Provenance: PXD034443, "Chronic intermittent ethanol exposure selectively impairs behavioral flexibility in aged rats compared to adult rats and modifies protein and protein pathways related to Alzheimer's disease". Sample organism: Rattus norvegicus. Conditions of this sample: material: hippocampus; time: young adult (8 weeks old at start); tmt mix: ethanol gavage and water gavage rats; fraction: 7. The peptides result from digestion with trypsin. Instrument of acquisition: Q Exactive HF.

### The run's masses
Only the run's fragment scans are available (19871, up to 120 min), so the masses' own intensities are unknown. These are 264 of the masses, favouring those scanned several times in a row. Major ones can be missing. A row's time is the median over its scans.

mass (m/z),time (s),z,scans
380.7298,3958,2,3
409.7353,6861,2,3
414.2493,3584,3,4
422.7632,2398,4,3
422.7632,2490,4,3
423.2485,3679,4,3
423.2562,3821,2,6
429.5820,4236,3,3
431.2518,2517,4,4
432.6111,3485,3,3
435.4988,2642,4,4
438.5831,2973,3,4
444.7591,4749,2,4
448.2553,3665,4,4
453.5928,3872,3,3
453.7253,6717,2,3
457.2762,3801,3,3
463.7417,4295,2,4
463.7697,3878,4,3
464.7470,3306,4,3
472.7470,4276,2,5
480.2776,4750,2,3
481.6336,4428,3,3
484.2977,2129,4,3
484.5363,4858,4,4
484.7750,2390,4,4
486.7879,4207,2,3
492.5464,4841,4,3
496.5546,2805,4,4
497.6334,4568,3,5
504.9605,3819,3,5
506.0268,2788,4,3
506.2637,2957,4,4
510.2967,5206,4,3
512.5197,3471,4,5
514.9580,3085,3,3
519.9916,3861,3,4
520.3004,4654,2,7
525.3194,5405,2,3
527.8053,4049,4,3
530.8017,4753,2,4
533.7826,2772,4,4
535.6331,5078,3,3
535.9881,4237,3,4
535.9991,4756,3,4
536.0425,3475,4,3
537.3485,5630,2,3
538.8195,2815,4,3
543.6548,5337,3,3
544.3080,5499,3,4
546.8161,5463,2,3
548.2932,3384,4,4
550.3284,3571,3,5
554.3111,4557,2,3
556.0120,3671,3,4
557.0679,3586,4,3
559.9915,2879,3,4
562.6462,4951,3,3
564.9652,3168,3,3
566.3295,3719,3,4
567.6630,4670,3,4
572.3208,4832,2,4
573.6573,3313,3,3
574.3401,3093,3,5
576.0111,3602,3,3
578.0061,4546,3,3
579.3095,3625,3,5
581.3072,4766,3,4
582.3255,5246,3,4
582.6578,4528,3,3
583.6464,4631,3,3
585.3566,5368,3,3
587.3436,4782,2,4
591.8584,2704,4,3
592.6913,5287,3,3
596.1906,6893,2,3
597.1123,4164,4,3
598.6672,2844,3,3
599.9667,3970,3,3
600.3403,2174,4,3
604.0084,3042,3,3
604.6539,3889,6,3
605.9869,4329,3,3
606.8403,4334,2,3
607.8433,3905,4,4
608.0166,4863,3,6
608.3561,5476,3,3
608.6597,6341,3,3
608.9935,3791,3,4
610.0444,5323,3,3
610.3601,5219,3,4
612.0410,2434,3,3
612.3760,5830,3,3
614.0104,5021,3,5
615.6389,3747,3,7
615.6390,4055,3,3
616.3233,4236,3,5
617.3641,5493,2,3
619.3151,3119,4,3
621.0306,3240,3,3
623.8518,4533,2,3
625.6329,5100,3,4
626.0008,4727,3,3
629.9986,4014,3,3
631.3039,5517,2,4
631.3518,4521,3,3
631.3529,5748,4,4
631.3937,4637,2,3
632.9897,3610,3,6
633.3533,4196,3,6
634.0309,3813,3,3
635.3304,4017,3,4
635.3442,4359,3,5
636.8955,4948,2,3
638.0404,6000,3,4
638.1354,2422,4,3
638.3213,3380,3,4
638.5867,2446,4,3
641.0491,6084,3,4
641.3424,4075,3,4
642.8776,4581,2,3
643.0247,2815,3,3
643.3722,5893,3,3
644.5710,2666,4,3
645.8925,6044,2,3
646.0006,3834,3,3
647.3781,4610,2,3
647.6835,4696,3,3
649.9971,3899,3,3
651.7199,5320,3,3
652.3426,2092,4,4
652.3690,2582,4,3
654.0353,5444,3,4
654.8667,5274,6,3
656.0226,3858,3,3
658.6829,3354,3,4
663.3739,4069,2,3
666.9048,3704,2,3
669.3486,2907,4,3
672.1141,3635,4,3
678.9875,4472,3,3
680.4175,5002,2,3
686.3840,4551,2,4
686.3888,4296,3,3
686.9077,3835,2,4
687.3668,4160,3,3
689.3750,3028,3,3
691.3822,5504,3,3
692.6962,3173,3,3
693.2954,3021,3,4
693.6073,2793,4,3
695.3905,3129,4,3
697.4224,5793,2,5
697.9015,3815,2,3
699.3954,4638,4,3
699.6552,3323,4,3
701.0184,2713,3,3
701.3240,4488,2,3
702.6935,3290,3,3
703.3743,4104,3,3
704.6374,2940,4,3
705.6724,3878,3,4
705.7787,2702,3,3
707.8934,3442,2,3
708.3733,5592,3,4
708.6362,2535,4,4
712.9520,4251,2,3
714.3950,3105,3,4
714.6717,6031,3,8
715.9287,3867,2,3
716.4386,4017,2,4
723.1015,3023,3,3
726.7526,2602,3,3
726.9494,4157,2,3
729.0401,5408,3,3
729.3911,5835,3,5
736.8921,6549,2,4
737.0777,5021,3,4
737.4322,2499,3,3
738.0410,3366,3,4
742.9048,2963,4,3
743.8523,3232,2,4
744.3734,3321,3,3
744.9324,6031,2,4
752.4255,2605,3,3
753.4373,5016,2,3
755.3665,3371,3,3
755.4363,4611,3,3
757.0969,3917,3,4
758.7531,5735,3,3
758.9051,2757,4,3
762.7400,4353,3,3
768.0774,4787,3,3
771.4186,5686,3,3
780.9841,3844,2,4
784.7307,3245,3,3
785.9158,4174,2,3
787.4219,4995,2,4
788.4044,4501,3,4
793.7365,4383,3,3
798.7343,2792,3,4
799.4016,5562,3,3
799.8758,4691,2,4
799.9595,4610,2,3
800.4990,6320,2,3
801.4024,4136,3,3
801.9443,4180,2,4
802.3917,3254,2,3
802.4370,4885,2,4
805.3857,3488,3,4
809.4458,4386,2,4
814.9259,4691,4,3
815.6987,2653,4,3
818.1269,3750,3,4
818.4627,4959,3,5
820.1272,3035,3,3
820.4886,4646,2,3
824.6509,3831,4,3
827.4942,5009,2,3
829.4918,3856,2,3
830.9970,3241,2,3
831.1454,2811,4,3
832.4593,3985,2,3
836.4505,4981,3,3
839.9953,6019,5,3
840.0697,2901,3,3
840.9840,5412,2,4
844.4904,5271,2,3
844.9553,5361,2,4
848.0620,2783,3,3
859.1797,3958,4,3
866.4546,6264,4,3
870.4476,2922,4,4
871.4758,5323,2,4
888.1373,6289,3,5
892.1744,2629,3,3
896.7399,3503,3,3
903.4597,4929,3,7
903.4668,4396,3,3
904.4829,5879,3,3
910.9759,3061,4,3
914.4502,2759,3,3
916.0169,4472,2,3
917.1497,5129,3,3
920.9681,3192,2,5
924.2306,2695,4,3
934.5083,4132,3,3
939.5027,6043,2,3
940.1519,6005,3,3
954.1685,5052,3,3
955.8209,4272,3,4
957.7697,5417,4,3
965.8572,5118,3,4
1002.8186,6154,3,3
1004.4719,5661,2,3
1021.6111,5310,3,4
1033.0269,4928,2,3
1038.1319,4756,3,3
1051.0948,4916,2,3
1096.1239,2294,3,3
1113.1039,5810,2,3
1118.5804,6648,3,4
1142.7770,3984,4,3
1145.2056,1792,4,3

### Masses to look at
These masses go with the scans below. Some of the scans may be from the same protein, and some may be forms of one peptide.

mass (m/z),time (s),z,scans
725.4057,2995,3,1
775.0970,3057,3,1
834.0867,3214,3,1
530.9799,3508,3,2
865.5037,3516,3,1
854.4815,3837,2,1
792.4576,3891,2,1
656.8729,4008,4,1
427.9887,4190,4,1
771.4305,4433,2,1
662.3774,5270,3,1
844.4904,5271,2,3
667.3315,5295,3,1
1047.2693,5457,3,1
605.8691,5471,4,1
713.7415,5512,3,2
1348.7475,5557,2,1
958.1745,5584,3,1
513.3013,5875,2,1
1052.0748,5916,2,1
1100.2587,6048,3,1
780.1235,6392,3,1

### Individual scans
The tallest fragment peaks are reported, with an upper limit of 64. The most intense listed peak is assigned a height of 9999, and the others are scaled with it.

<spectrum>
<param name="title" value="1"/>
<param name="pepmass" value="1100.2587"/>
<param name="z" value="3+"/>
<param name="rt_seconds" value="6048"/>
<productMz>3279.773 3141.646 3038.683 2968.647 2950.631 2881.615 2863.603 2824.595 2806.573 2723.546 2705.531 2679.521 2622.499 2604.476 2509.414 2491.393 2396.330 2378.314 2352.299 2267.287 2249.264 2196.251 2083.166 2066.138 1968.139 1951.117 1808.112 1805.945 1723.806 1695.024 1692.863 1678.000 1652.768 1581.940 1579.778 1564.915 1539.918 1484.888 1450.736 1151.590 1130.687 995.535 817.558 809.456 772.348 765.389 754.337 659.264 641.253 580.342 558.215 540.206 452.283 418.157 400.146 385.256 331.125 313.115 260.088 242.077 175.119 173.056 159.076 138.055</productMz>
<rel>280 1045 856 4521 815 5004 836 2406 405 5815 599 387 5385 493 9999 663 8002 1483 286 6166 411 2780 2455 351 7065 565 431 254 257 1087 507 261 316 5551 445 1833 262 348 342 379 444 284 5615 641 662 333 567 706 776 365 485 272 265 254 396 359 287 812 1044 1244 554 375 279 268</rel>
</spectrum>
Interpretation: DGSASGTTLLEALDC[Carbamidomethyl]ILPPTRPTDK[TMTpro]PLR
Estimated probability: 0.99
Source protein: Elongation factor 1-alpha 1 (Eef1a1, P62630)
Peak labels: y(19) 2509.414 | y(18) 2396.330 | y(14) 1968.139 | y(17) 2267.287 | y(21) 2723.546 | y(4) 817.558 | y(11) 1581.940 | y(20) 2622.499 | y(23) 2881.615 | y(24) 2968.647 | y(16) 2196.251 | y(15) 2083.166 | y(22) 2824.595 | y(11)-NH3 1564.915 | y(18)-H2O 2378.314 | b(3)-H2O 242.077 | y(12) 1695.024 | b(3) 260.088 | y(23)-H2O 2863.603 | y(24)-H2O 2950.631 | b(4)-H2O 313.115 | b(8)-H2O 659.264 | y(19)-H2O 2491.393 | b(9)-H2O 772.348 | y(21)-H2O 2705.531 | y(14)-NH3 1951.117 | y(1) 175.119 | y(20)-H2O 2604.476 | b(7)-H2O 558.215 | y(7) 1130.687 | y(13) 1808.112 | y(17)-H2O 2249.264 | y(22)-H2O 2806.573 | b(5)-H2O 400.146 | b(2) 173.056 | y(3) 385.256 | y(15)-NH3 2066.138 | y(10) 1484.888 | b(4) 331.125 | int SA 159.076 | y(12)-NH3 1678.000 | b(5) 418.157

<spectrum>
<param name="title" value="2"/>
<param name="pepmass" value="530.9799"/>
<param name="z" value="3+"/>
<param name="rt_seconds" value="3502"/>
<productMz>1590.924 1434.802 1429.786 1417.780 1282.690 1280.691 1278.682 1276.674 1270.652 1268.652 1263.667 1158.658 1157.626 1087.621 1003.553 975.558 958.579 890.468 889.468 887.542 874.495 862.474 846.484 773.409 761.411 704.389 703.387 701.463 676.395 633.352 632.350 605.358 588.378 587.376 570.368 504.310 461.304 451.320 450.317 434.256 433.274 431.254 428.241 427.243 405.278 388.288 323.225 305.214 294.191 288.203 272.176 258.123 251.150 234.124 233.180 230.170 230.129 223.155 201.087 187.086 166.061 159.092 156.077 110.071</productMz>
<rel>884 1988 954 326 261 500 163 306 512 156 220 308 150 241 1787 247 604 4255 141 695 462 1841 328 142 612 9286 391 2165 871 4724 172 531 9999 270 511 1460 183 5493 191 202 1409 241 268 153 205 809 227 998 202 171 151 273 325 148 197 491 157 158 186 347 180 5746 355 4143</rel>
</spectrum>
Interpretation: [TMTpro]-QAEAWLHK[TMTpro]
Estimated probability: 0.99
Source protein: Elongation factor Ts, mitochondrial (Tsfm, Q9QYU2)
Peak labels: y(2) 588.378 | b(4) 704.389 | imm W 159.092 | y(1) 451.320 | b(3) 633.352 | b(5) 890.468 | imm H 110.071 | y(3) 701.463 | a(5) 862.474 | b(6) 1003.553 | b(2) 504.310 | b(1) 433.274 | whole tag 305.214 | p 1590.924 | a(4) 676.395 | y(4) 887.542 | y(5) 958.579 | a(3) 605.358 | y(2)-H2O 570.368 | int LH 251.150 | y(7) 1158.658 | int AW 258.123 | a(6) 975.558 | y(6) 1087.621 | a(1) 405.278 | int AE 201.087 | int LH-CO 223.155 | int AW-CO 230.129

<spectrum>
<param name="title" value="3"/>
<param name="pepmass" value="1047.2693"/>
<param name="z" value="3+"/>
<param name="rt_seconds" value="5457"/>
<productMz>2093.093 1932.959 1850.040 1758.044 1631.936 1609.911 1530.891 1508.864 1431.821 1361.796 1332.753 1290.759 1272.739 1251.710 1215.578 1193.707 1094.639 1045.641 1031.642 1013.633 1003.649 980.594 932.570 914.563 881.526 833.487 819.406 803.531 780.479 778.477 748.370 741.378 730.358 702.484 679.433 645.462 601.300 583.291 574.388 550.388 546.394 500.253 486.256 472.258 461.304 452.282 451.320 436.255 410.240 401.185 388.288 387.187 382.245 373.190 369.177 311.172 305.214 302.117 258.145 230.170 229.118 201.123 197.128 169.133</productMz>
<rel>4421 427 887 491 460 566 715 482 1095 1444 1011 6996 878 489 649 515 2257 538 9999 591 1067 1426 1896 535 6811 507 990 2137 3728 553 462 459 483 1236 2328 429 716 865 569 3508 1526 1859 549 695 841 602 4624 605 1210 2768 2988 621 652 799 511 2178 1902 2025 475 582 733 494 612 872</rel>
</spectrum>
Interpretation: VETGVLK[TMTpro]P[Oxidation]GMVVTFAPVNVTTEVK[TMTpro]
Estimated probability: 0.50
Close rivals: VETGVLK[TMTpro]PGM[Oxidation]VVTFAPVNVTTEVK[TMTpro], probability 0.45
The site of the modification is ambiguous.
Source protein: Elongation factor 1-alpha 1 (Eef1a1, P62630)
Peak labels (top candidate): b(7) 1031.642 | y(9) 1290.759 | y(5) 881.526 | y(1) 451.320 | y(4) 780.479 | y(2) 550.388 | int P[Oxidation]GMV 401.185 | y(3) 679.433 | y(7) 1094.639 | int PVN 311.172 | int P[Oxidation]GM 302.117 | whole tag 305.214 | int P[Oxidation]GMVV 500.253 | int LK[TMTpro] 546.394 | y(10) 1361.796 | y(6) 980.594 | int GVLK[TMTpro] 702.484 | int PVNV 410.240 | b(11) 1431.821 | a(7) 1003.649 | b(10) 1332.753 | b(15) 1850.040 | y(9)-H2O 1272.739 | int PV-CO 169.133 | b(2) 229.118 | int P[Oxidation]GMVVT 601.300 | b(12) 1530.891 | b(4) 387.187 | int PV 197.128 | b(7)-H2O 1013.633 | y(12) 1609.911 | b(5) 486.256 | y(8) 1193.707 | b(4)-H2O 369.177 | a(2) 201.123 | y(11) 1508.864 | int TGV 258.145 | b(13) 1631.936 | int VLK[TMTpro] 645.462

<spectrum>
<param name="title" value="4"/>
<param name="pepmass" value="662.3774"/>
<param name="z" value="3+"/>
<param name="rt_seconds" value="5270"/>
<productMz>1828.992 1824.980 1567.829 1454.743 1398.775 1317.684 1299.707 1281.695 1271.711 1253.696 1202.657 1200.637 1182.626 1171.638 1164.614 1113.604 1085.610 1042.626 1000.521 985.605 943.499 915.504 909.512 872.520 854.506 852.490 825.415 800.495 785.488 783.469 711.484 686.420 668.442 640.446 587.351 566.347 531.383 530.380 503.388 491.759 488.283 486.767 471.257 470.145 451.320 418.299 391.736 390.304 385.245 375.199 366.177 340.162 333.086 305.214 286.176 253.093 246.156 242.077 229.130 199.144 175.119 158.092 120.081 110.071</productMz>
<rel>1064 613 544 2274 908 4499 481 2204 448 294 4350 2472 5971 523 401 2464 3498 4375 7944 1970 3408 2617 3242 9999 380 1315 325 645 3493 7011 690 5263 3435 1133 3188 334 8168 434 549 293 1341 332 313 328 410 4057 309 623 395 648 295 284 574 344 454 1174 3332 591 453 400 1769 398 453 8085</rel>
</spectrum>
Interpretation: [TMTpro]-LLHDC[Carbamidomethyl]GLSVVVLEAR
Estimated probability: 0.99
Source protein: Amine oxidase [flavin-containing] B (Maob, P19643)
Peak labels: y(8) 872.520 | b(2) 531.383 | imm H 110.071 | b(6) 1000.521 | b(4) 783.469 | b(8)-H2O 1182.626 | y(6) 686.420 | y(12) 1317.684 | y(10) 1042.626 | y(11) 1202.657 | b(1) 418.299 | a(7) 1085.610 | y(7) 785.488 | b(3) 668.442 | b(5) 943.499 | y(2) 246.156 | y(5) 587.351 | a(5) 915.504 | b(8) 1200.637 | b(7) 1113.604 | y(13) 1454.743 | b(9)-H2O 1281.695 | y(9) 985.605 | y(1) 175.119 | y(4) 488.283 | int HD 253.093 | a(3) 640.446 | b(10) 1398.775 | y(3) 375.199 | a(1) 390.304 | int DC[Carbamidomethyl]G 333.086 | a(2) 503.388 | y(14) 1567.829 | b(9) 1299.707 | int SVV 286.176 | y(2)-NH3 229.130 | a(9) 1271.711 | int VV 199.144 | y(1)-NH3 158.092 | int SVVV 385.245 | y(8)-H2O 854.506 | whole tag 305.214 | int HDC[Carbamidomethyl]G 470.145 | y(4)-NH3 471.257 | int LHD 366.177 | b(6)-H2O++ 491.759

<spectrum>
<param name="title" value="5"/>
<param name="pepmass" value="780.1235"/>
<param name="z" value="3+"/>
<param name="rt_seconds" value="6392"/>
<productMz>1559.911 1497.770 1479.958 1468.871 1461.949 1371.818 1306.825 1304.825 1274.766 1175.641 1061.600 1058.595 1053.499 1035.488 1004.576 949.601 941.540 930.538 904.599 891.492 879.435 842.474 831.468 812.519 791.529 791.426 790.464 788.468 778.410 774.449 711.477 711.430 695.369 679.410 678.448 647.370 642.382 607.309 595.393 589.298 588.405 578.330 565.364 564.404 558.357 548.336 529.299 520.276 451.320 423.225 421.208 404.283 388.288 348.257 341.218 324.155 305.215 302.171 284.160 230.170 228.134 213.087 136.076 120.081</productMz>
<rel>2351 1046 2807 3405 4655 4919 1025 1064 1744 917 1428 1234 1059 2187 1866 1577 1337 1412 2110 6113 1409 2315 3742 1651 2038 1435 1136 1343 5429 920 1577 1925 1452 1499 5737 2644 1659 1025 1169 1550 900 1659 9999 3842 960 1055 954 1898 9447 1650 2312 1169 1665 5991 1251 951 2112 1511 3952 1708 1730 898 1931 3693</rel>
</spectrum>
Interpretation: STIINLLDPPPEVSALINK[TMTpro]
Estimated probability: 0.99
Source protein: Phosphatidylinositol 4-kinase alpha (Pi4ka, O08662)
Peak labels: y(2) 565.364 | y(1) 451.320 | y(3) 678.448 | y(10) 1371.818 | b(3)-H2O 284.160 | y(11) 1468.871 | int PPPE 421.208 | whole tag 305.215 | y(4) 791.529 | int PPPEV 520.276 | y(9) 1274.766 | b(6) 642.382 | int LDPP 423.225 | y(6) 949.601 | b(3) 302.171 | int IIN 341.218 | y(2)-NH3 548.336 | int PPPEVS 607.309 | b(5) 529.299 | int PPE 324.155 | p-NH3+++ 774.449

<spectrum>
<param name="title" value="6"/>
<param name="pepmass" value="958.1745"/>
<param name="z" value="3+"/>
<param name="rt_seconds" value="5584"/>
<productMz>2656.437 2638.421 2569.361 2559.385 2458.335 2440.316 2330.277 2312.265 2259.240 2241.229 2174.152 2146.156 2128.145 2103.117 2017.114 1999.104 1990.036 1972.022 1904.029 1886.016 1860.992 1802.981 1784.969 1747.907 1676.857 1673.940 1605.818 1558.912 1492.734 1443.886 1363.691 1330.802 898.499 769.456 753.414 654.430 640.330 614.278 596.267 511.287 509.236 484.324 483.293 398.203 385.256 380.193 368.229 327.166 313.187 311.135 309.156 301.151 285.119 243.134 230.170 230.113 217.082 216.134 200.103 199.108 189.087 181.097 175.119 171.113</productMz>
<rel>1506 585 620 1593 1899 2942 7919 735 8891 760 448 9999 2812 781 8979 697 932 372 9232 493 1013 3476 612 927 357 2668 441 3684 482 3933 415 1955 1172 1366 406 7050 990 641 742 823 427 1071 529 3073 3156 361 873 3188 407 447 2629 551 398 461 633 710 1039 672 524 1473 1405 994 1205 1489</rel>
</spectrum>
Interpretation: SEPTQALELTEDDIK[TMTpro]EDGIVPLR
Estimated probability: 0.99
Source protein: Thioredoxin-like protein 1 (Txnl1, Q920J4)
Peak labels: y(16) 2146.156 | y(14) 1904.029 | y(15) 2017.114 | y(17) 2259.240 | y(18) 2330.277 | y(6) 654.430 | y(10) 1443.886 | y(11) 1558.912 | y(13) 1802.981 | int PTQ 327.166 | y(3) 385.256 | int PTQA 398.203 | y(19)-H2O 2440.316 | y(16)-H2O 2128.145 | y(12) 1673.940 | int PTQ-H2O 309.156 | y(9) 1330.802 | y(19) 2458.335 | y(20) 2559.385 | y(21) 2656.437 | int GI 171.113 | int PT 199.108 | a(2) 189.087 | y(7) 769.456 | y(1) 175.119 | y(8) 898.499 | y(4) 484.324 | b(2) 217.082 | int PT-H2O 181.097 | int PTQALE 640.330 | y(3)-NH3 368.229 | int PTQAL 511.287 | y(17)-H2O 2241.229 | b(6)-H2O 596.267 | y(18)-H2O 2312.265 | int TQ 230.113 | y(15)-H2O 1999.104 | b(6) 614.278 | y(13)-H2O 1784.969 | y(21)-H2O 2638.421 | int TQA 301.151 | int QA 200.103 | y(14)-H2O 1886.016 | int LE 243.134 | int QAL 313.187

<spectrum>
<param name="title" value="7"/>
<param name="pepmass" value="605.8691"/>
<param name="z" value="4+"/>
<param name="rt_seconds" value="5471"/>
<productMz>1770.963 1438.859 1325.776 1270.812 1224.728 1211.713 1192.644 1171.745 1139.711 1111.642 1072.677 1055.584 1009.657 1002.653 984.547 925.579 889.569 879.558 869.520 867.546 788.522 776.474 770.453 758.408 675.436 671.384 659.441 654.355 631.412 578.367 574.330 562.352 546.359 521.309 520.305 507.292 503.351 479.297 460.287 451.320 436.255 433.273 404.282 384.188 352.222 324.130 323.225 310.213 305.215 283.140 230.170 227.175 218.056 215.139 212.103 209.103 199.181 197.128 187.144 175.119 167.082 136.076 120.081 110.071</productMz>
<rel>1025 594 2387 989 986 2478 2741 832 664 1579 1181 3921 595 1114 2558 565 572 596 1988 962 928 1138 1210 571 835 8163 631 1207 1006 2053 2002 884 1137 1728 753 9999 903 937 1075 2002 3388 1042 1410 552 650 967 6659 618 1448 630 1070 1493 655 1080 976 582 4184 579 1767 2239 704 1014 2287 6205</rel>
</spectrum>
Interpretation: [TMTpro]-LLTLGLSLLHADVVPNATIR
Estimated probability: 0.99
Source protein: Phosphatidylinositol 4-kinase alpha (Pi4ka, O08662)
Peak labels: y(6) 671.384 | imm H 110.071 | y(10) 1055.584 | y(11) 1192.644 | y(9) 984.547 | y(1) 175.119 | y(5) 574.330 | y(8) 869.520 | whole tag 305.215 | y(7) 770.453 | y(6)-NH3 654.355 | b(12)++ 776.474 | b(7) 1002.653 | y(4) 460.287 | int HAD 324.130 | int PNA 283.140 | int PNAT 384.188

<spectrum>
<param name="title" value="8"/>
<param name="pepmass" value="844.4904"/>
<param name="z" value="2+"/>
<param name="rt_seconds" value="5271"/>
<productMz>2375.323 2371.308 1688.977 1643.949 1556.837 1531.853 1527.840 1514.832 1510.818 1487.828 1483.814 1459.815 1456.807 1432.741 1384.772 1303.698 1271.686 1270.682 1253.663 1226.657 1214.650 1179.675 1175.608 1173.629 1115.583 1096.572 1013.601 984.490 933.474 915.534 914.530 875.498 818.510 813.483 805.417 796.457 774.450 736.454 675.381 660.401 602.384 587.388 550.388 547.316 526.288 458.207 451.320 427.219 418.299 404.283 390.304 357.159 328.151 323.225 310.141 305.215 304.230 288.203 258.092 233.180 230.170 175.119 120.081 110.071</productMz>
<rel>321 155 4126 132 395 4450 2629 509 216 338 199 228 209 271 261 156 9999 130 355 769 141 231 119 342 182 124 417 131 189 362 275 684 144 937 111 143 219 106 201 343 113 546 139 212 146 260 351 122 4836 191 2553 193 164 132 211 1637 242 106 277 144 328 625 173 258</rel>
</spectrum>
Interpretation: [TMTpro]-IPC[Carbamidomethyl]VTPETVVIR
Estimated probability: 0.99
Source protein: Ankyrin 1 (Ank1, A0A8I5ZJ94)
Peak labels: b(1) 418.299 | a(1) 390.304 | whole tag 305.215 | y(7) 813.483 | b(5) 875.498 | y(1) 175.119 | y(5) 587.388 | y(9) 1013.601 | y(11)-NH3 1253.663 | y(10) 1173.629 | y(8) 914.530 | int PC[Carbamidomethyl]VT 458.207 | b(4) 774.450 | int TPE-H2O 310.141 | b(3) 675.381 | int PC[Carbamidomethyl]V 357.159 | int TPE 328.151 | int PETVV 526.288 | y(7)-NH3 796.457 | y(11) 1270.682 | int VTPE 427.219 | y(2) 288.203

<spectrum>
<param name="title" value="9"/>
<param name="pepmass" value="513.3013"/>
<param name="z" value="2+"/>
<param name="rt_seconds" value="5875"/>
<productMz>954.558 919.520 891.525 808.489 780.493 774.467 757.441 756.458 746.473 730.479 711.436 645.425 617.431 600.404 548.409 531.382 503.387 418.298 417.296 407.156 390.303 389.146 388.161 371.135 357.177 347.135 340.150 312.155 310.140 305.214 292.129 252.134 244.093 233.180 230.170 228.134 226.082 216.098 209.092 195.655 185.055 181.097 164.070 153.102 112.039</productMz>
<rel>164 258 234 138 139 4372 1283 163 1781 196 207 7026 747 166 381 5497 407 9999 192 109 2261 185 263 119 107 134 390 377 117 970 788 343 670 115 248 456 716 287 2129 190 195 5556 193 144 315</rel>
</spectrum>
Interpretation: not identified

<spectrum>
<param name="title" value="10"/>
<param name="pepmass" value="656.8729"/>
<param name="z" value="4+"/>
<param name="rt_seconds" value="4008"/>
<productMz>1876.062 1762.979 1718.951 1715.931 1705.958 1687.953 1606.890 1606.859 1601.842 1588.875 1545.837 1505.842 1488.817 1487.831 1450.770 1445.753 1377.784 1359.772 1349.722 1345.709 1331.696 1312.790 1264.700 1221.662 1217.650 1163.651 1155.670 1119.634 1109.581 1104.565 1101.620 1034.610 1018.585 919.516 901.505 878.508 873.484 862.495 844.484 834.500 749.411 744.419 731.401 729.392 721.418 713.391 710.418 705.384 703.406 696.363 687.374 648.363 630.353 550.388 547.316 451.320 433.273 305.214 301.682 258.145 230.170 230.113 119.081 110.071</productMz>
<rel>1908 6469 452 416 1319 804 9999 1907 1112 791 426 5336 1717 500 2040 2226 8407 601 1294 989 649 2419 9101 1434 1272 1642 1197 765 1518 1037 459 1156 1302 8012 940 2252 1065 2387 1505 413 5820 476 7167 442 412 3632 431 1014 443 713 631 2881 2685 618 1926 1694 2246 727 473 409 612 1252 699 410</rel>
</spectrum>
Interpretation: [TMTpro]-QNTTLGVTQLTERPAC[Carbamidomethyl]VK[TMTpro]
Estimated probability: 0.99
Source protein: Phosphatidylinositol 4-kinase alpha (Pi4ka, O08662)
Peak labels: y(11) 1606.890 | y(8) 1264.700 | y(9) 1377.784 | b(6) 919.516 | y(17)+++ 731.401 | y(13) 1762.979 | b(4) 749.411 | y(10) 1505.842 | b(3) 648.363 | b(3)-H2O 630.353 | b(5) 862.495 | y(5) 878.508 | b(1) 433.273 | b(2) 547.316 | y(14) 1876.062 | y(10)-NH3 1488.817 | y(1) 451.320 | y(7) 1163.651 | b(5)-H2O 844.484 | y(12) 1705.958 | b(7) 1018.585 | int TQ 230.113 | y(6) 1034.610 | y(13)-NH3++ 873.484 | b(6)-H2O 901.505 | y(12)-H2O 1687.953 | y(11)-H2O 1588.875 | b(8) 1119.634 | whole tag 305.214 | y(2) 550.388 | y(9)-H2O 1359.772 | y(10)-H2O 1487.831 | y(10)-H2O++ 744.419 | b(8)-H2O 1101.620 | y(3) 710.418 | a(5) 834.500 | a(4) 721.418 | int GVT 258.145

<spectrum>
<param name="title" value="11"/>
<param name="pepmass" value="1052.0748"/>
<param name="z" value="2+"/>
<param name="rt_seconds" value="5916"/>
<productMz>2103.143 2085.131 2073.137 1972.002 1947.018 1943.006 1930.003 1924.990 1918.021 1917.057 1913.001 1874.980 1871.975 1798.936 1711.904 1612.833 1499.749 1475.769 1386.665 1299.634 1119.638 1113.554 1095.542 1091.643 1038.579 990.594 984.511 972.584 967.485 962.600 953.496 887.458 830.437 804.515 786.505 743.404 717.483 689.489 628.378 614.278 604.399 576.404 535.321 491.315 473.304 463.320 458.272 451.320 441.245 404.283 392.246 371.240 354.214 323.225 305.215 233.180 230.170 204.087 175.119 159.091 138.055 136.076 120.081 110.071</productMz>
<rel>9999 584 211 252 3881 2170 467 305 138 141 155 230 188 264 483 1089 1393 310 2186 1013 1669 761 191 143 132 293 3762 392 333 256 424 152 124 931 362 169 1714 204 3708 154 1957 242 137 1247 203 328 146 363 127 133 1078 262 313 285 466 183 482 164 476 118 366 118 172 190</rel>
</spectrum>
Interpretation: [TMTpro]-SVLLSWEPGSDGLSPVR
Estimated probability: 0.99
Source protein: Sidekick cell adhesion molecule 2 (Sdk2, A0A0G2K999)
Peak labels: p 2103.143 | y(10) 984.511 | y(6) 628.378 | y(13) 1386.665 | b(3) 604.399 | b(4) 717.483 | b(7) 1119.638 | y(14) 1499.749 | b(2) 491.315 | y(15) 1612.833 | b(1) 392.246 | y(12) 1299.634 | b(5) 804.515 | y(11) 1113.554 | y(16) 1711.904 | y(1) 175.119 | whole tag 305.215 | b(6)-H2O 972.584 | b(5)-H2O 786.505 | y(10)-NH3 967.485 | a(2) 463.320 | y(3)-NH3 354.214 | b(11) 1475.769 | b(6) 990.594 | y(3) 371.240 | a(6) 962.600 | a(3) 576.404 | a(4) 689.489 | b(2)-H2O 473.304 | y(11)-H2O 1095.542 | y(7) 743.404 | y(9) 887.458 | y(4) 458.272 | a(7) 1091.643 | y(4)-NH3 441.245 | y(8) 830.437 | imm W 159.091

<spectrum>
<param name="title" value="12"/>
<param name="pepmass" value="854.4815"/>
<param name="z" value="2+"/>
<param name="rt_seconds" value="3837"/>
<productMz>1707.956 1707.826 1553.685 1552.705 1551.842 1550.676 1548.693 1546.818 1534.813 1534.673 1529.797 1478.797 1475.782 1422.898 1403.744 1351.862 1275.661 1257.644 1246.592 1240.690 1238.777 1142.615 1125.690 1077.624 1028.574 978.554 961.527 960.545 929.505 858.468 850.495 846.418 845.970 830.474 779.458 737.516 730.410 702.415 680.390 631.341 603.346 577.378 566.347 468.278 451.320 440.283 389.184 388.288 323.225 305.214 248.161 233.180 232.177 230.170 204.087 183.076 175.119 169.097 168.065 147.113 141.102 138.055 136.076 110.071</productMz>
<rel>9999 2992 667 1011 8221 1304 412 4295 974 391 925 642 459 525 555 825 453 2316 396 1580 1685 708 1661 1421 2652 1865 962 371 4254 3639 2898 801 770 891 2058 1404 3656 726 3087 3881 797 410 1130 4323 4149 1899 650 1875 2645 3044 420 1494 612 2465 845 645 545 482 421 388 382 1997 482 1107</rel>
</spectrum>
Interpretation: [TMTpro]-YYVQAVNDK[TMTpro]
Estimated probability: 0.99
Source protein: Sidekick cell adhesion molecule 2 (Sdk2, A0A0G2K999)
Peak labels: p 1707.956 | b(1) 468.278 | b(5) 929.505 | y(1) 451.320 | b(2) 631.341 | b(3) 730.410 | b(4) 858.468 | y(3) 680.390 | whole tag 305.214 | y(5) 850.495 | b(6) 1028.574 | b(8) 1257.644 | y(4) 779.458 | a(1) 440.283 | y(6) 978.554 | y(8) 1240.690 | y(7) 1077.624 | y(2) 566.347 | y(6)-NH3 961.527 | a(4) 830.474 | a(2) 603.346 | p-NH3++ 845.970 | a(3) 702.415 | b(7) 1142.615 | imm Y 136.076 | y(6)-H2O 960.545

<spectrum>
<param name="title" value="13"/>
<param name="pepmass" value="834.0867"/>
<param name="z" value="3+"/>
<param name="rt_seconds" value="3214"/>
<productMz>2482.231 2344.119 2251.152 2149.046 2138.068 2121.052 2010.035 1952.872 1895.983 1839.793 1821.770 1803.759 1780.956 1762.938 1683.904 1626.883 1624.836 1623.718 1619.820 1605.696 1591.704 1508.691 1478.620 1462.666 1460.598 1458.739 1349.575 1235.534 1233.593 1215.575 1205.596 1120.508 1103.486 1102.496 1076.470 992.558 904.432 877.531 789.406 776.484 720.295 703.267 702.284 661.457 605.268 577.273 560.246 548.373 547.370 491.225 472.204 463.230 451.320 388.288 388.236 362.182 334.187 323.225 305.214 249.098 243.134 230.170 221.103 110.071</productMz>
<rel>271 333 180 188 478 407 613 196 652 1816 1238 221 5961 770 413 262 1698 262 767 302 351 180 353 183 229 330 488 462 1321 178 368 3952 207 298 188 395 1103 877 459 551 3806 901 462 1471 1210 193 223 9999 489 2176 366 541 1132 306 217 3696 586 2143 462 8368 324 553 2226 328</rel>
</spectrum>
Interpretation: [TMTpro]-QHLEN[Ammonia-loss]DPGSNEDTDIPK[TMTpro]
Estimated probability: 0.20
Close rivals: [TMTpro]-Q[Ammonia-loss]HLENDPGSNEDTDIPK[TMTpro], probability 0.15; [TMTpro]-QHLENDPGSN[Ammonia-loss]EDTDIPK[TMTpro], probability 0.05
The site of the modification is ambiguous.
Source protein: Thioredoxin-like protein 1 (Txnl1, Q920J4), if the peptide is right
Peak labels (top candidate): y(2) 548.373 | b(14) 1839.793 | y(3) 661.457 | b(14)-H2O 1821.770 | y(1) 451.320 | y(5) 877.531 | y(4) 776.484 | whole tag 305.214 | y(6) 992.558 | y(11)-H2O 1458.739 | imm H 110.071 | b(12)-H2O 1605.696 | b(12) 1623.718 | b(15) 1952.872 | b(11) 1508.691

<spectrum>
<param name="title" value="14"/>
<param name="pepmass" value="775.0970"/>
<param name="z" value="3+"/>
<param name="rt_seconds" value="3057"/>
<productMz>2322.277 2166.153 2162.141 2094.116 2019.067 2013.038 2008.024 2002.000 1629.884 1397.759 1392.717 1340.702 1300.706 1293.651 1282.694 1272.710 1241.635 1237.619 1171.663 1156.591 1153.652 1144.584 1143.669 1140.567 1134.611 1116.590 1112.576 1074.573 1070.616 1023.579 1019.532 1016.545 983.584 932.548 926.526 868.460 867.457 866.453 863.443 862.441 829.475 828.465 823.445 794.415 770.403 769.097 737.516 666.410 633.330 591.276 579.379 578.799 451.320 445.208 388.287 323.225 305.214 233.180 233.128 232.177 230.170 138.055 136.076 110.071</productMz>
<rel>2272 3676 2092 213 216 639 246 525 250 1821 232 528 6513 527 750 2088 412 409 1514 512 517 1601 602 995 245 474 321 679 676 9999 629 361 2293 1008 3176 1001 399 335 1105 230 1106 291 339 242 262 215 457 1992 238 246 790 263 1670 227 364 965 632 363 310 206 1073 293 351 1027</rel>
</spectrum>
Interpretation: [TMTpro]-K[TMTpro]MDSTEPPYSQK[TMTpro]
Estimated probability: 0.99
Source protein: Elongation factor 1-alpha 1 (Eef1a1, P62630)
Peak labels: y(6) 1023.579 | b(6) 1300.706 | y(5) 926.526 | b(3) 983.584 | a(6) 1272.710 | y(3) 666.410 | b(7) 1397.759 | y(1) 451.320 | b(5) 1171.663 | y(4) 829.475 | y(2) 579.379 | b(6)-H2O 1282.694 | b(4) 1070.616 | whole tag 305.214 | a(5) 1143.669 | y(9) 1340.702 | b(5)-H2O 1153.652 | b(1) 737.516 | imm Y 136.076 | y(7)-H2O 1134.611 | int PPYS 445.208 | p-H2O+++ 769.097

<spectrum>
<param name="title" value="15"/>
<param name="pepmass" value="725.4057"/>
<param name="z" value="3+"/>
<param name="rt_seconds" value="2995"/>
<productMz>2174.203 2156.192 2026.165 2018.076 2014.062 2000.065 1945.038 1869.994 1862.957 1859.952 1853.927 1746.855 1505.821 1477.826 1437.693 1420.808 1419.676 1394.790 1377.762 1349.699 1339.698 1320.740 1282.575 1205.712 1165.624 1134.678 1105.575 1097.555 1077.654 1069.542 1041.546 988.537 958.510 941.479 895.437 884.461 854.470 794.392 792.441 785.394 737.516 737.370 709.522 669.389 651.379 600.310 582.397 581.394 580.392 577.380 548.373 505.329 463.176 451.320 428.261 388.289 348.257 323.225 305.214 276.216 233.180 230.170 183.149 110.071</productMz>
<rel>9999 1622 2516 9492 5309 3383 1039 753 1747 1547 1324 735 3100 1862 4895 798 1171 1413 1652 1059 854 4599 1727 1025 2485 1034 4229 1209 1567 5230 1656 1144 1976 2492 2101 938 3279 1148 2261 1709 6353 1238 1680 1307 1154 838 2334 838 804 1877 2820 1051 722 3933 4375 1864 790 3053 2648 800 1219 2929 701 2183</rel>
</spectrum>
Interpretation: [TMTpro]-K[TMTpro]PNEGADGQW[Dioxidation]K[TMTpro]
Estimated probability: 0.90
Source protein: SERPINE1 mRNA-binding protein 1 (Serbp1, Q6AXS5)
Peak labels: p 2174.203 | b(1) 737.516 | y(10) 1437.693 | b(7) 1320.740 | y(1) 451.320 | y(4) 854.470 | b(9) 1505.821 | whole tag 305.214 | a(9) 1477.826 | a(1) 709.522 | b(8) 1377.762 | b(4) 1077.654 | y(2) 669.389 | y(7) 1097.555 | y(10)-H2O 1419.676 | y(2)-H2O 651.379 | b(5) 1134.678 | b(6) 1205.712

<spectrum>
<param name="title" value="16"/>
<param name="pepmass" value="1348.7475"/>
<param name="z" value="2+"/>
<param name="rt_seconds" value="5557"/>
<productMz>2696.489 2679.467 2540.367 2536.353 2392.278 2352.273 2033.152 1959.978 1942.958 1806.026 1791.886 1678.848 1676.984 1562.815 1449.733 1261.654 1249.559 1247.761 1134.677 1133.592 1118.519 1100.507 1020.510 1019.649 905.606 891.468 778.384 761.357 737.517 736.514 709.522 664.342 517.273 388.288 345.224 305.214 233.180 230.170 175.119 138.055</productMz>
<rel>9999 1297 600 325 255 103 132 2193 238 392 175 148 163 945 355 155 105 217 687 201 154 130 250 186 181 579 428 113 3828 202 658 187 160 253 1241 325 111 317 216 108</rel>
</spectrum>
Interpretation: [TMTpro]-K[TMTpro]PANDITSQLEINFGDLGR
Estimated probability: 0.99
Source protein: SERPINE1 mRNA-binding protein 1 (Serbp1, Q6AXS5)
Peak labels: p 2696.489 | b(1) 737.517 | y(18) 1959.978 | y(3) 345.224 | y(14) 1562.815 | b(5) 1134.677 | a(1) 709.522 | y(8) 891.468 | y(7) 778.384 | b(11) 1806.026 | y(13) 1449.733 | whole tag 305.214 | y(9) 1020.510 | y(18)-NH3 1942.958 | b(6) 1247.761 | y(1) 175.119 | y(10) 1133.592 | y(6) 664.342 | b(4) 1019.649 | b(3) 905.606 | y(16) 1791.886 | b(10) 1676.984 | y(5) 517.273 | y(11) 1261.654 | b(13) 2033.152 | y(7)-NH3 761.357 | b(16) 2352.273

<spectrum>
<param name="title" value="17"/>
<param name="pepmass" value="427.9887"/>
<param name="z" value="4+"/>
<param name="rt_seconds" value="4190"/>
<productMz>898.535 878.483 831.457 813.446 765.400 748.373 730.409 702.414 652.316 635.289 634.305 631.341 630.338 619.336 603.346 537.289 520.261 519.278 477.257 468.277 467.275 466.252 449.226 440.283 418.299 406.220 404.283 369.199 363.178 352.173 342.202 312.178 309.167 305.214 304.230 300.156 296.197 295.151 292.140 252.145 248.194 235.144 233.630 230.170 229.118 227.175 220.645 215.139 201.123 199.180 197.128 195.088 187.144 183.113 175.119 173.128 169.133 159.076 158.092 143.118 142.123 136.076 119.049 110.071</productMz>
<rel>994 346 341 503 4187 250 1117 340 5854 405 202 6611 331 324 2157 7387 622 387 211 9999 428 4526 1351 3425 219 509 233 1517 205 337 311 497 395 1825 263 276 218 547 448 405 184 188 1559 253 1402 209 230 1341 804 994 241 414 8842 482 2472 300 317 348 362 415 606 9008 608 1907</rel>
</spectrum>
Interpretation: [TMTpro]-YYVTIIDAPGHR
Estimated probability: 0.99
Source protein: Elongation factor 1-alpha 1 (Eef1a1, P62630)
Peak labels: b(1) 468.277 | imm Y 136.076 | int TI-CO 187.144 | y(5) 537.289 | b(2) 631.341 | y(6) 652.316 | y(4) 466.252 | y(7) 765.400 | a(1) 440.283 | y(1) 175.119 | a(2) 603.346 | imm H 110.071 | whole tag 305.214 | y(4)++ 233.630 | y(3) 369.199 | int ID 229.118 | y(4)-NH3 449.226 | int TI 215.139 | b(3) 730.409 | int II-CO 199.180 | int VT 201.123 | y(5)-NH3 520.261 | y(2)-NH3 295.151 | b(4)-H2O 813.446 | y(2) 312.178 | int VT-H2O 183.113 | int PGH 292.140 | int GH 195.088 | y(6)-NH3 635.289 | y(1)-NH3 158.092 | y(8) 878.483 | b(4) 831.457 | a(3) 702.414 | y(3)-NH3 352.173 | int IID 342.202 | int VT-CO 173.128 | int IDA 300.156 | y(7)-NH3 748.373 | int TI-H2O 197.128 | int II 227.175 | int APGH 363.178 | y(6)-H2O 634.305

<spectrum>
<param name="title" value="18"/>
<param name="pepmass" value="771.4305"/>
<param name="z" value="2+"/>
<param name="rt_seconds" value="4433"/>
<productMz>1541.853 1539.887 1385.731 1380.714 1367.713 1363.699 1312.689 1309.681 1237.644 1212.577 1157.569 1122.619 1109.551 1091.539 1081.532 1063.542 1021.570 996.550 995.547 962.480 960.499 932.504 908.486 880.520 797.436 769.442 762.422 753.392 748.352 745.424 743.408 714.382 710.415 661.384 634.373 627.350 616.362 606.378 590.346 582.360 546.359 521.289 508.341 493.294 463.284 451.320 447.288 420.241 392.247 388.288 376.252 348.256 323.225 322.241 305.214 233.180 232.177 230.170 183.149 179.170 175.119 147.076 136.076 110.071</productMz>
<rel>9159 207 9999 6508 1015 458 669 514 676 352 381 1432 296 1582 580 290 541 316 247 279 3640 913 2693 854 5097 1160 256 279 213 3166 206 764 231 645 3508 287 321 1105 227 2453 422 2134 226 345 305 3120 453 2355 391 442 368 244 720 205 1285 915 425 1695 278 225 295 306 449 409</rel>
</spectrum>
Interpretation: [TMTpro]-DTLYYMK[TMTpro]
Estimated probability: 0.99
Source protein: Phosphatidylinositol 4-kinase alpha (Pi4ka, O08662)
Peak labels: p 1541.853 | b(4) 797.436 | b(5) 960.499 | b(3) 634.373 | y(3) 745.424 | y(1) 451.320 | y(4) 908.486 | y(2) 582.360 | b(1) 420.241 | b(2) 521.289 | b(6) 1091.539 | y(6) 1122.619 | whole tag 305.214 | a(4) 769.442 | a(3) 606.378 | a(5) 932.504 | y(5) 1021.570 | imm Y 136.076 | a(1) 392.247 | a(2) 493.294 | b(3)-H2O 616.362 | a(6) 1063.542 | p-H2O++ 762.422

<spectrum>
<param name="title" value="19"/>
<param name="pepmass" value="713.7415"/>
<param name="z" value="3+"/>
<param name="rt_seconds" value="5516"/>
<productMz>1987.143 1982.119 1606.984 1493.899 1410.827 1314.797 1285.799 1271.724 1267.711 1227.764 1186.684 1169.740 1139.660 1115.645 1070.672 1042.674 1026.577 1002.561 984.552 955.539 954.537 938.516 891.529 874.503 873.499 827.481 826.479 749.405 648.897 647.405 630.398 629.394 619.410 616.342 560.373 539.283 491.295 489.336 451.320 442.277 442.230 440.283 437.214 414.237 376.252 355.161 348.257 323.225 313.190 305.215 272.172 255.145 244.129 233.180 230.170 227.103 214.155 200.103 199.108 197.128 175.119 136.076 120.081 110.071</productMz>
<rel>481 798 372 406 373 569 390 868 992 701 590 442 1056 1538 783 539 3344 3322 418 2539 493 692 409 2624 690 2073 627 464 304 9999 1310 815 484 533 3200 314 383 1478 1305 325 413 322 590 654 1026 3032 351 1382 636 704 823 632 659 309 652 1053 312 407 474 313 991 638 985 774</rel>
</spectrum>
Interpretation: [TMTpro]-ALASPEQLAQLPSSGLPR
Estimated probability: 0.99
Source protein: TSC22 domain family protein 4 (Tsc22d4, Q3B8N7)
Peak labels: b(4) 647.405 | b(3) 560.373 | int PEQ 355.161 | b(2) 489.336 | b(1) 376.252 | y(1) 175.119 | y(2) 272.172 | b(4)-H2O 629.394 | whole tag 305.215 | b(6) 873.499 | int QLA 313.190 | y(2)-NH3 255.145 | y(8) 826.479 | y(6) 616.342 | y(9) 954.537 | a(4) 619.410 | int EQLA 442.230 | a(1) 348.257 | y(4) 442.277 | int PEQLA 539.283

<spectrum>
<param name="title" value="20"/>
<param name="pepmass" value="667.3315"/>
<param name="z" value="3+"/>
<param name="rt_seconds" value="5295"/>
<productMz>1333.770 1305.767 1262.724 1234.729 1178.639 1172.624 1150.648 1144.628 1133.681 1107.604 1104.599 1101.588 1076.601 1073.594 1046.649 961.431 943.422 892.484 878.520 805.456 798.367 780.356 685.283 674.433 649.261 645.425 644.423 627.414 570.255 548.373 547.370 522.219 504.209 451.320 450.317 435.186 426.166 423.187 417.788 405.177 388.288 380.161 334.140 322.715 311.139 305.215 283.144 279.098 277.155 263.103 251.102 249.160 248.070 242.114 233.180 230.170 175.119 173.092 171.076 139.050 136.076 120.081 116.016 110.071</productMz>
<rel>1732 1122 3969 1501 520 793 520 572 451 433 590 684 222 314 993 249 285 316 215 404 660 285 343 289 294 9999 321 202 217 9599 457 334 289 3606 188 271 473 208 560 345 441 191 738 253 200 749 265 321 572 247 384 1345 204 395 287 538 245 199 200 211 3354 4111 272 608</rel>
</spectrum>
Interpretation: IYSTAFDYFSC[Carbamidomethyl]PPK[TMTpro]
Estimated probability: 0.99
Source protein: Phosphatidylinositol 4-kinase alpha (Pi4ka, O08662)
Peak labels: y(3) 645.425 | y(2) 548.373 | imm F 120.081 | y(1) 451.320 | imm Y 136.076 | a(2) 249.160 | whole tag 305.215 | int AFD 334.140 | b(7) 798.367 | b(2) 277.155 | int FDY 426.166 | y(4) 805.456 | int YS 251.102 | int DY 279.098 | y(5) 892.484 | b(7)-H2O 780.356 | b(8)-H2O 943.422 | int TAFD 435.186 | int YF-CO 283.144 | b(8) 961.431 | int FD 263.103 | int YSTA 423.187 | int SC[Carbamidomethyl] 248.070 | y(3)-H2O 627.414 | int YF 311.139 | int TA 173.092

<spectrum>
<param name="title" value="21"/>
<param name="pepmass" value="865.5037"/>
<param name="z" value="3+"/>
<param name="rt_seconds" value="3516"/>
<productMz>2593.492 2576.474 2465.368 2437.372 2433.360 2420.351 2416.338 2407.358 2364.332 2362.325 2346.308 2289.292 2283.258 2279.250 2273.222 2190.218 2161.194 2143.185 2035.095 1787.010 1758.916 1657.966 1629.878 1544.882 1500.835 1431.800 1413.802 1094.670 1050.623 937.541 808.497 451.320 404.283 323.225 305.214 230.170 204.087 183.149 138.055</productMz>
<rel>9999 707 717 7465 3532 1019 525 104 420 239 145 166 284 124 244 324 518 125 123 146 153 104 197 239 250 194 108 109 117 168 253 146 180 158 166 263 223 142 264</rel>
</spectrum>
Interpretation: [TMTpro]-VK[TMTpro]EESSYLLESNRK[TMTpro]
Estimated probability: 0.90
Source protein: Protein RUFY3 (Rufy3, Q5FVJ0)
Peak labels: y(4) 808.497 | y(10) 1500.835 | b(8) 1544.882 | y(11) 1629.878 | b(7) 1431.800 | b(1) 404.283 | y(5) 937.541 | whole tag 305.214 | y(12) 1758.916 | b(10) 1787.010 | y(1) 451.320 | y(6) 1050.623 | b(4) 1094.670 | y(9) 1413.802 | b(9) 1657.966

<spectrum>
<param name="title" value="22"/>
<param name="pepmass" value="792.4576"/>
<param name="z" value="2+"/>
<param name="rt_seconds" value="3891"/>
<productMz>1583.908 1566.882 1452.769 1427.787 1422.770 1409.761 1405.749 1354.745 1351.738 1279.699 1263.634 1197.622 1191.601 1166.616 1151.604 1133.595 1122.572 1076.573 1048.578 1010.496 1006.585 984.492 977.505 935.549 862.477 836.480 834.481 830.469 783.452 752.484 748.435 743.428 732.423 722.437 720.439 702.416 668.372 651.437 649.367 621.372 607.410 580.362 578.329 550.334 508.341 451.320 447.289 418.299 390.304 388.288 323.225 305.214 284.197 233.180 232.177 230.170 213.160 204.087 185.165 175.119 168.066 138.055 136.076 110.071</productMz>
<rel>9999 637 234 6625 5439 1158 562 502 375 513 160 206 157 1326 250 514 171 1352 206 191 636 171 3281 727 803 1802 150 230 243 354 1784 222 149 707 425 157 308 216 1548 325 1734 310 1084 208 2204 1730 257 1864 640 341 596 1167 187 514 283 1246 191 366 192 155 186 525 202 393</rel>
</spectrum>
Interpretation: [TMTpro]-LC[Carbamidomethyl]AVNDVGK[TMTpro]
Estimated probability: 0.99
Source protein: Sidekick cell adhesion molecule 2 (Sdk2, A0A0G2K999)
Peak labels: p 1583.908 | b(6) 977.505 | y(2) 508.341 | b(1) 418.299 | y(5) 836.480 | b(4) 748.435 | y(3) 607.410 | y(1) 451.320 | b(3) 649.367 | b(7) 1076.573 | y(8) 1166.616 | whole tag 305.214 | b(2) 578.329 | b(5) 862.477 | y(6) 935.549 | y(4) 722.437 | a(1) 390.304 | y(7) 1006.585 | b(8) 1133.595 | a(4) 720.439 | a(3) 621.372 | p-H2O++ 783.452 | a(2) 550.334 | a(7) 1048.578 | a(5) 834.481

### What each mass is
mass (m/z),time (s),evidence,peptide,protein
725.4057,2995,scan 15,[TMTpro]-K[TMTpro]PNEGADGQW[Dioxidation]K[TMTpro],Serbp1
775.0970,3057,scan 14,[TMTpro]-K[TMTpro]MDSTEPPYSQK[TMTpro],Eef1a1
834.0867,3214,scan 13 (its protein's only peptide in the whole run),[TMTpro]-QHLEN[Ammonia-loss]DPGSNEDTDIPK[TMTpro] (only a guess),"Txnl1, if the peptide is right (rests on one peptide)"
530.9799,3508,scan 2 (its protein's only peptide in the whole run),[TMTpro]-QAEAWLHK[TMTpro],Tsfm (rests on one peptide)
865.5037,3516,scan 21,[TMTpro]-VK[TMTpro]EESSYLLESNRK[TMTpro],Rufy3
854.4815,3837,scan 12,[TMTpro]-YYVQAVNDK[TMTpro],Sdk2
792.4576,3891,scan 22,[TMTpro]-LC[Carbamidomethyl]AVNDVGK[TMTpro],Sdk2
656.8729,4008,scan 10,[TMTpro]-QNTTLGVTQLTERPAC[Carbamidomethyl]VK[TMTpro],Pi4ka
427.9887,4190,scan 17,[TMTpro]-YYVTIIDAPGHR,Eef1a1
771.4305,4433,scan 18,[TMTpro]-DTLYYMK[TMTpro],Pi4ka
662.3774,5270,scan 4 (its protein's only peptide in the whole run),[TMTpro]-LLHDC[Carbamidomethyl]GLSVVVLEAR,Maob (rests on one peptide)
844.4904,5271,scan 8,[TMTpro]-IPC[Carbamidomethyl]VTPETVVIR,Ank1
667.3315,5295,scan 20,IYSTAFDYFSC[Carbamidomethyl]PPK[TMTpro],Pi4ka
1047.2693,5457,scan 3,VETGVLK[TMTpro]P[Oxidation]GMVVTFAPVNVTTEVK[TMTpro] (site uncertain),Eef1a1
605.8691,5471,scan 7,[TMTpro]-LLTLGLSLLHADVVPNATIR,Pi4ka
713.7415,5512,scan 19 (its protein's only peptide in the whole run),[TMTpro]-ALASPEQLAQLPSSGLPR,Tsc22d4 (rests on one peptide)
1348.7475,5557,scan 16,[TMTpro]-K[TMTpro]PANDITSQLEINFGDLGR,Serbp1
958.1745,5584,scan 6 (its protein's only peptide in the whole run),SEPTQALELTEDDIK[TMTpro]EDGIVPLR,Txnl1 (rests on one peptide)
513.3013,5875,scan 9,unknown,-
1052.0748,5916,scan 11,[TMTpro]-SVLLSWEPGSDGLSPVR,Sdk2
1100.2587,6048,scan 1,DGSASGTTLLEALDC[Carbamidomethyl]ILPPTRPTDK[TMTpro]PLR,Eef1a1
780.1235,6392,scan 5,STIINLLDPPPEVSALINK[TMTpro],Pi4ka

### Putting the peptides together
- Scans 1, 3, 14 and 17: 4 peptides of Elongation factor 1-alpha 1 (Eef1a1, P62630). These scans cover residues 85-96, 154-165, 220-247 and 267-290 of its 462 residues.
- Scans 5, 7, 10, 18 and 20: 5 peptides of Phosphatidylinositol 4-kinase alpha (Pi4ka, O08662). These scans cover residues 377-383, 860-878, 1110-1127, 1346-1365 and 1372-1385 of its 2096 residues.
- Scans 11, 12 and 22: 3 peptides of Sidekick cell adhesion molecule 2 (Sdk2, A0A0G2K999). These scans cover residues 184-192, 668-676 and 1420-1436 of its 2175 residues.
- Scans 15 and 16: 2 peptides of SERPINE1 mRNA-binding protein 1 (Serbp1, Q6AXS5). These scans cover residues 309-319 and 345-363 of its 407 residues.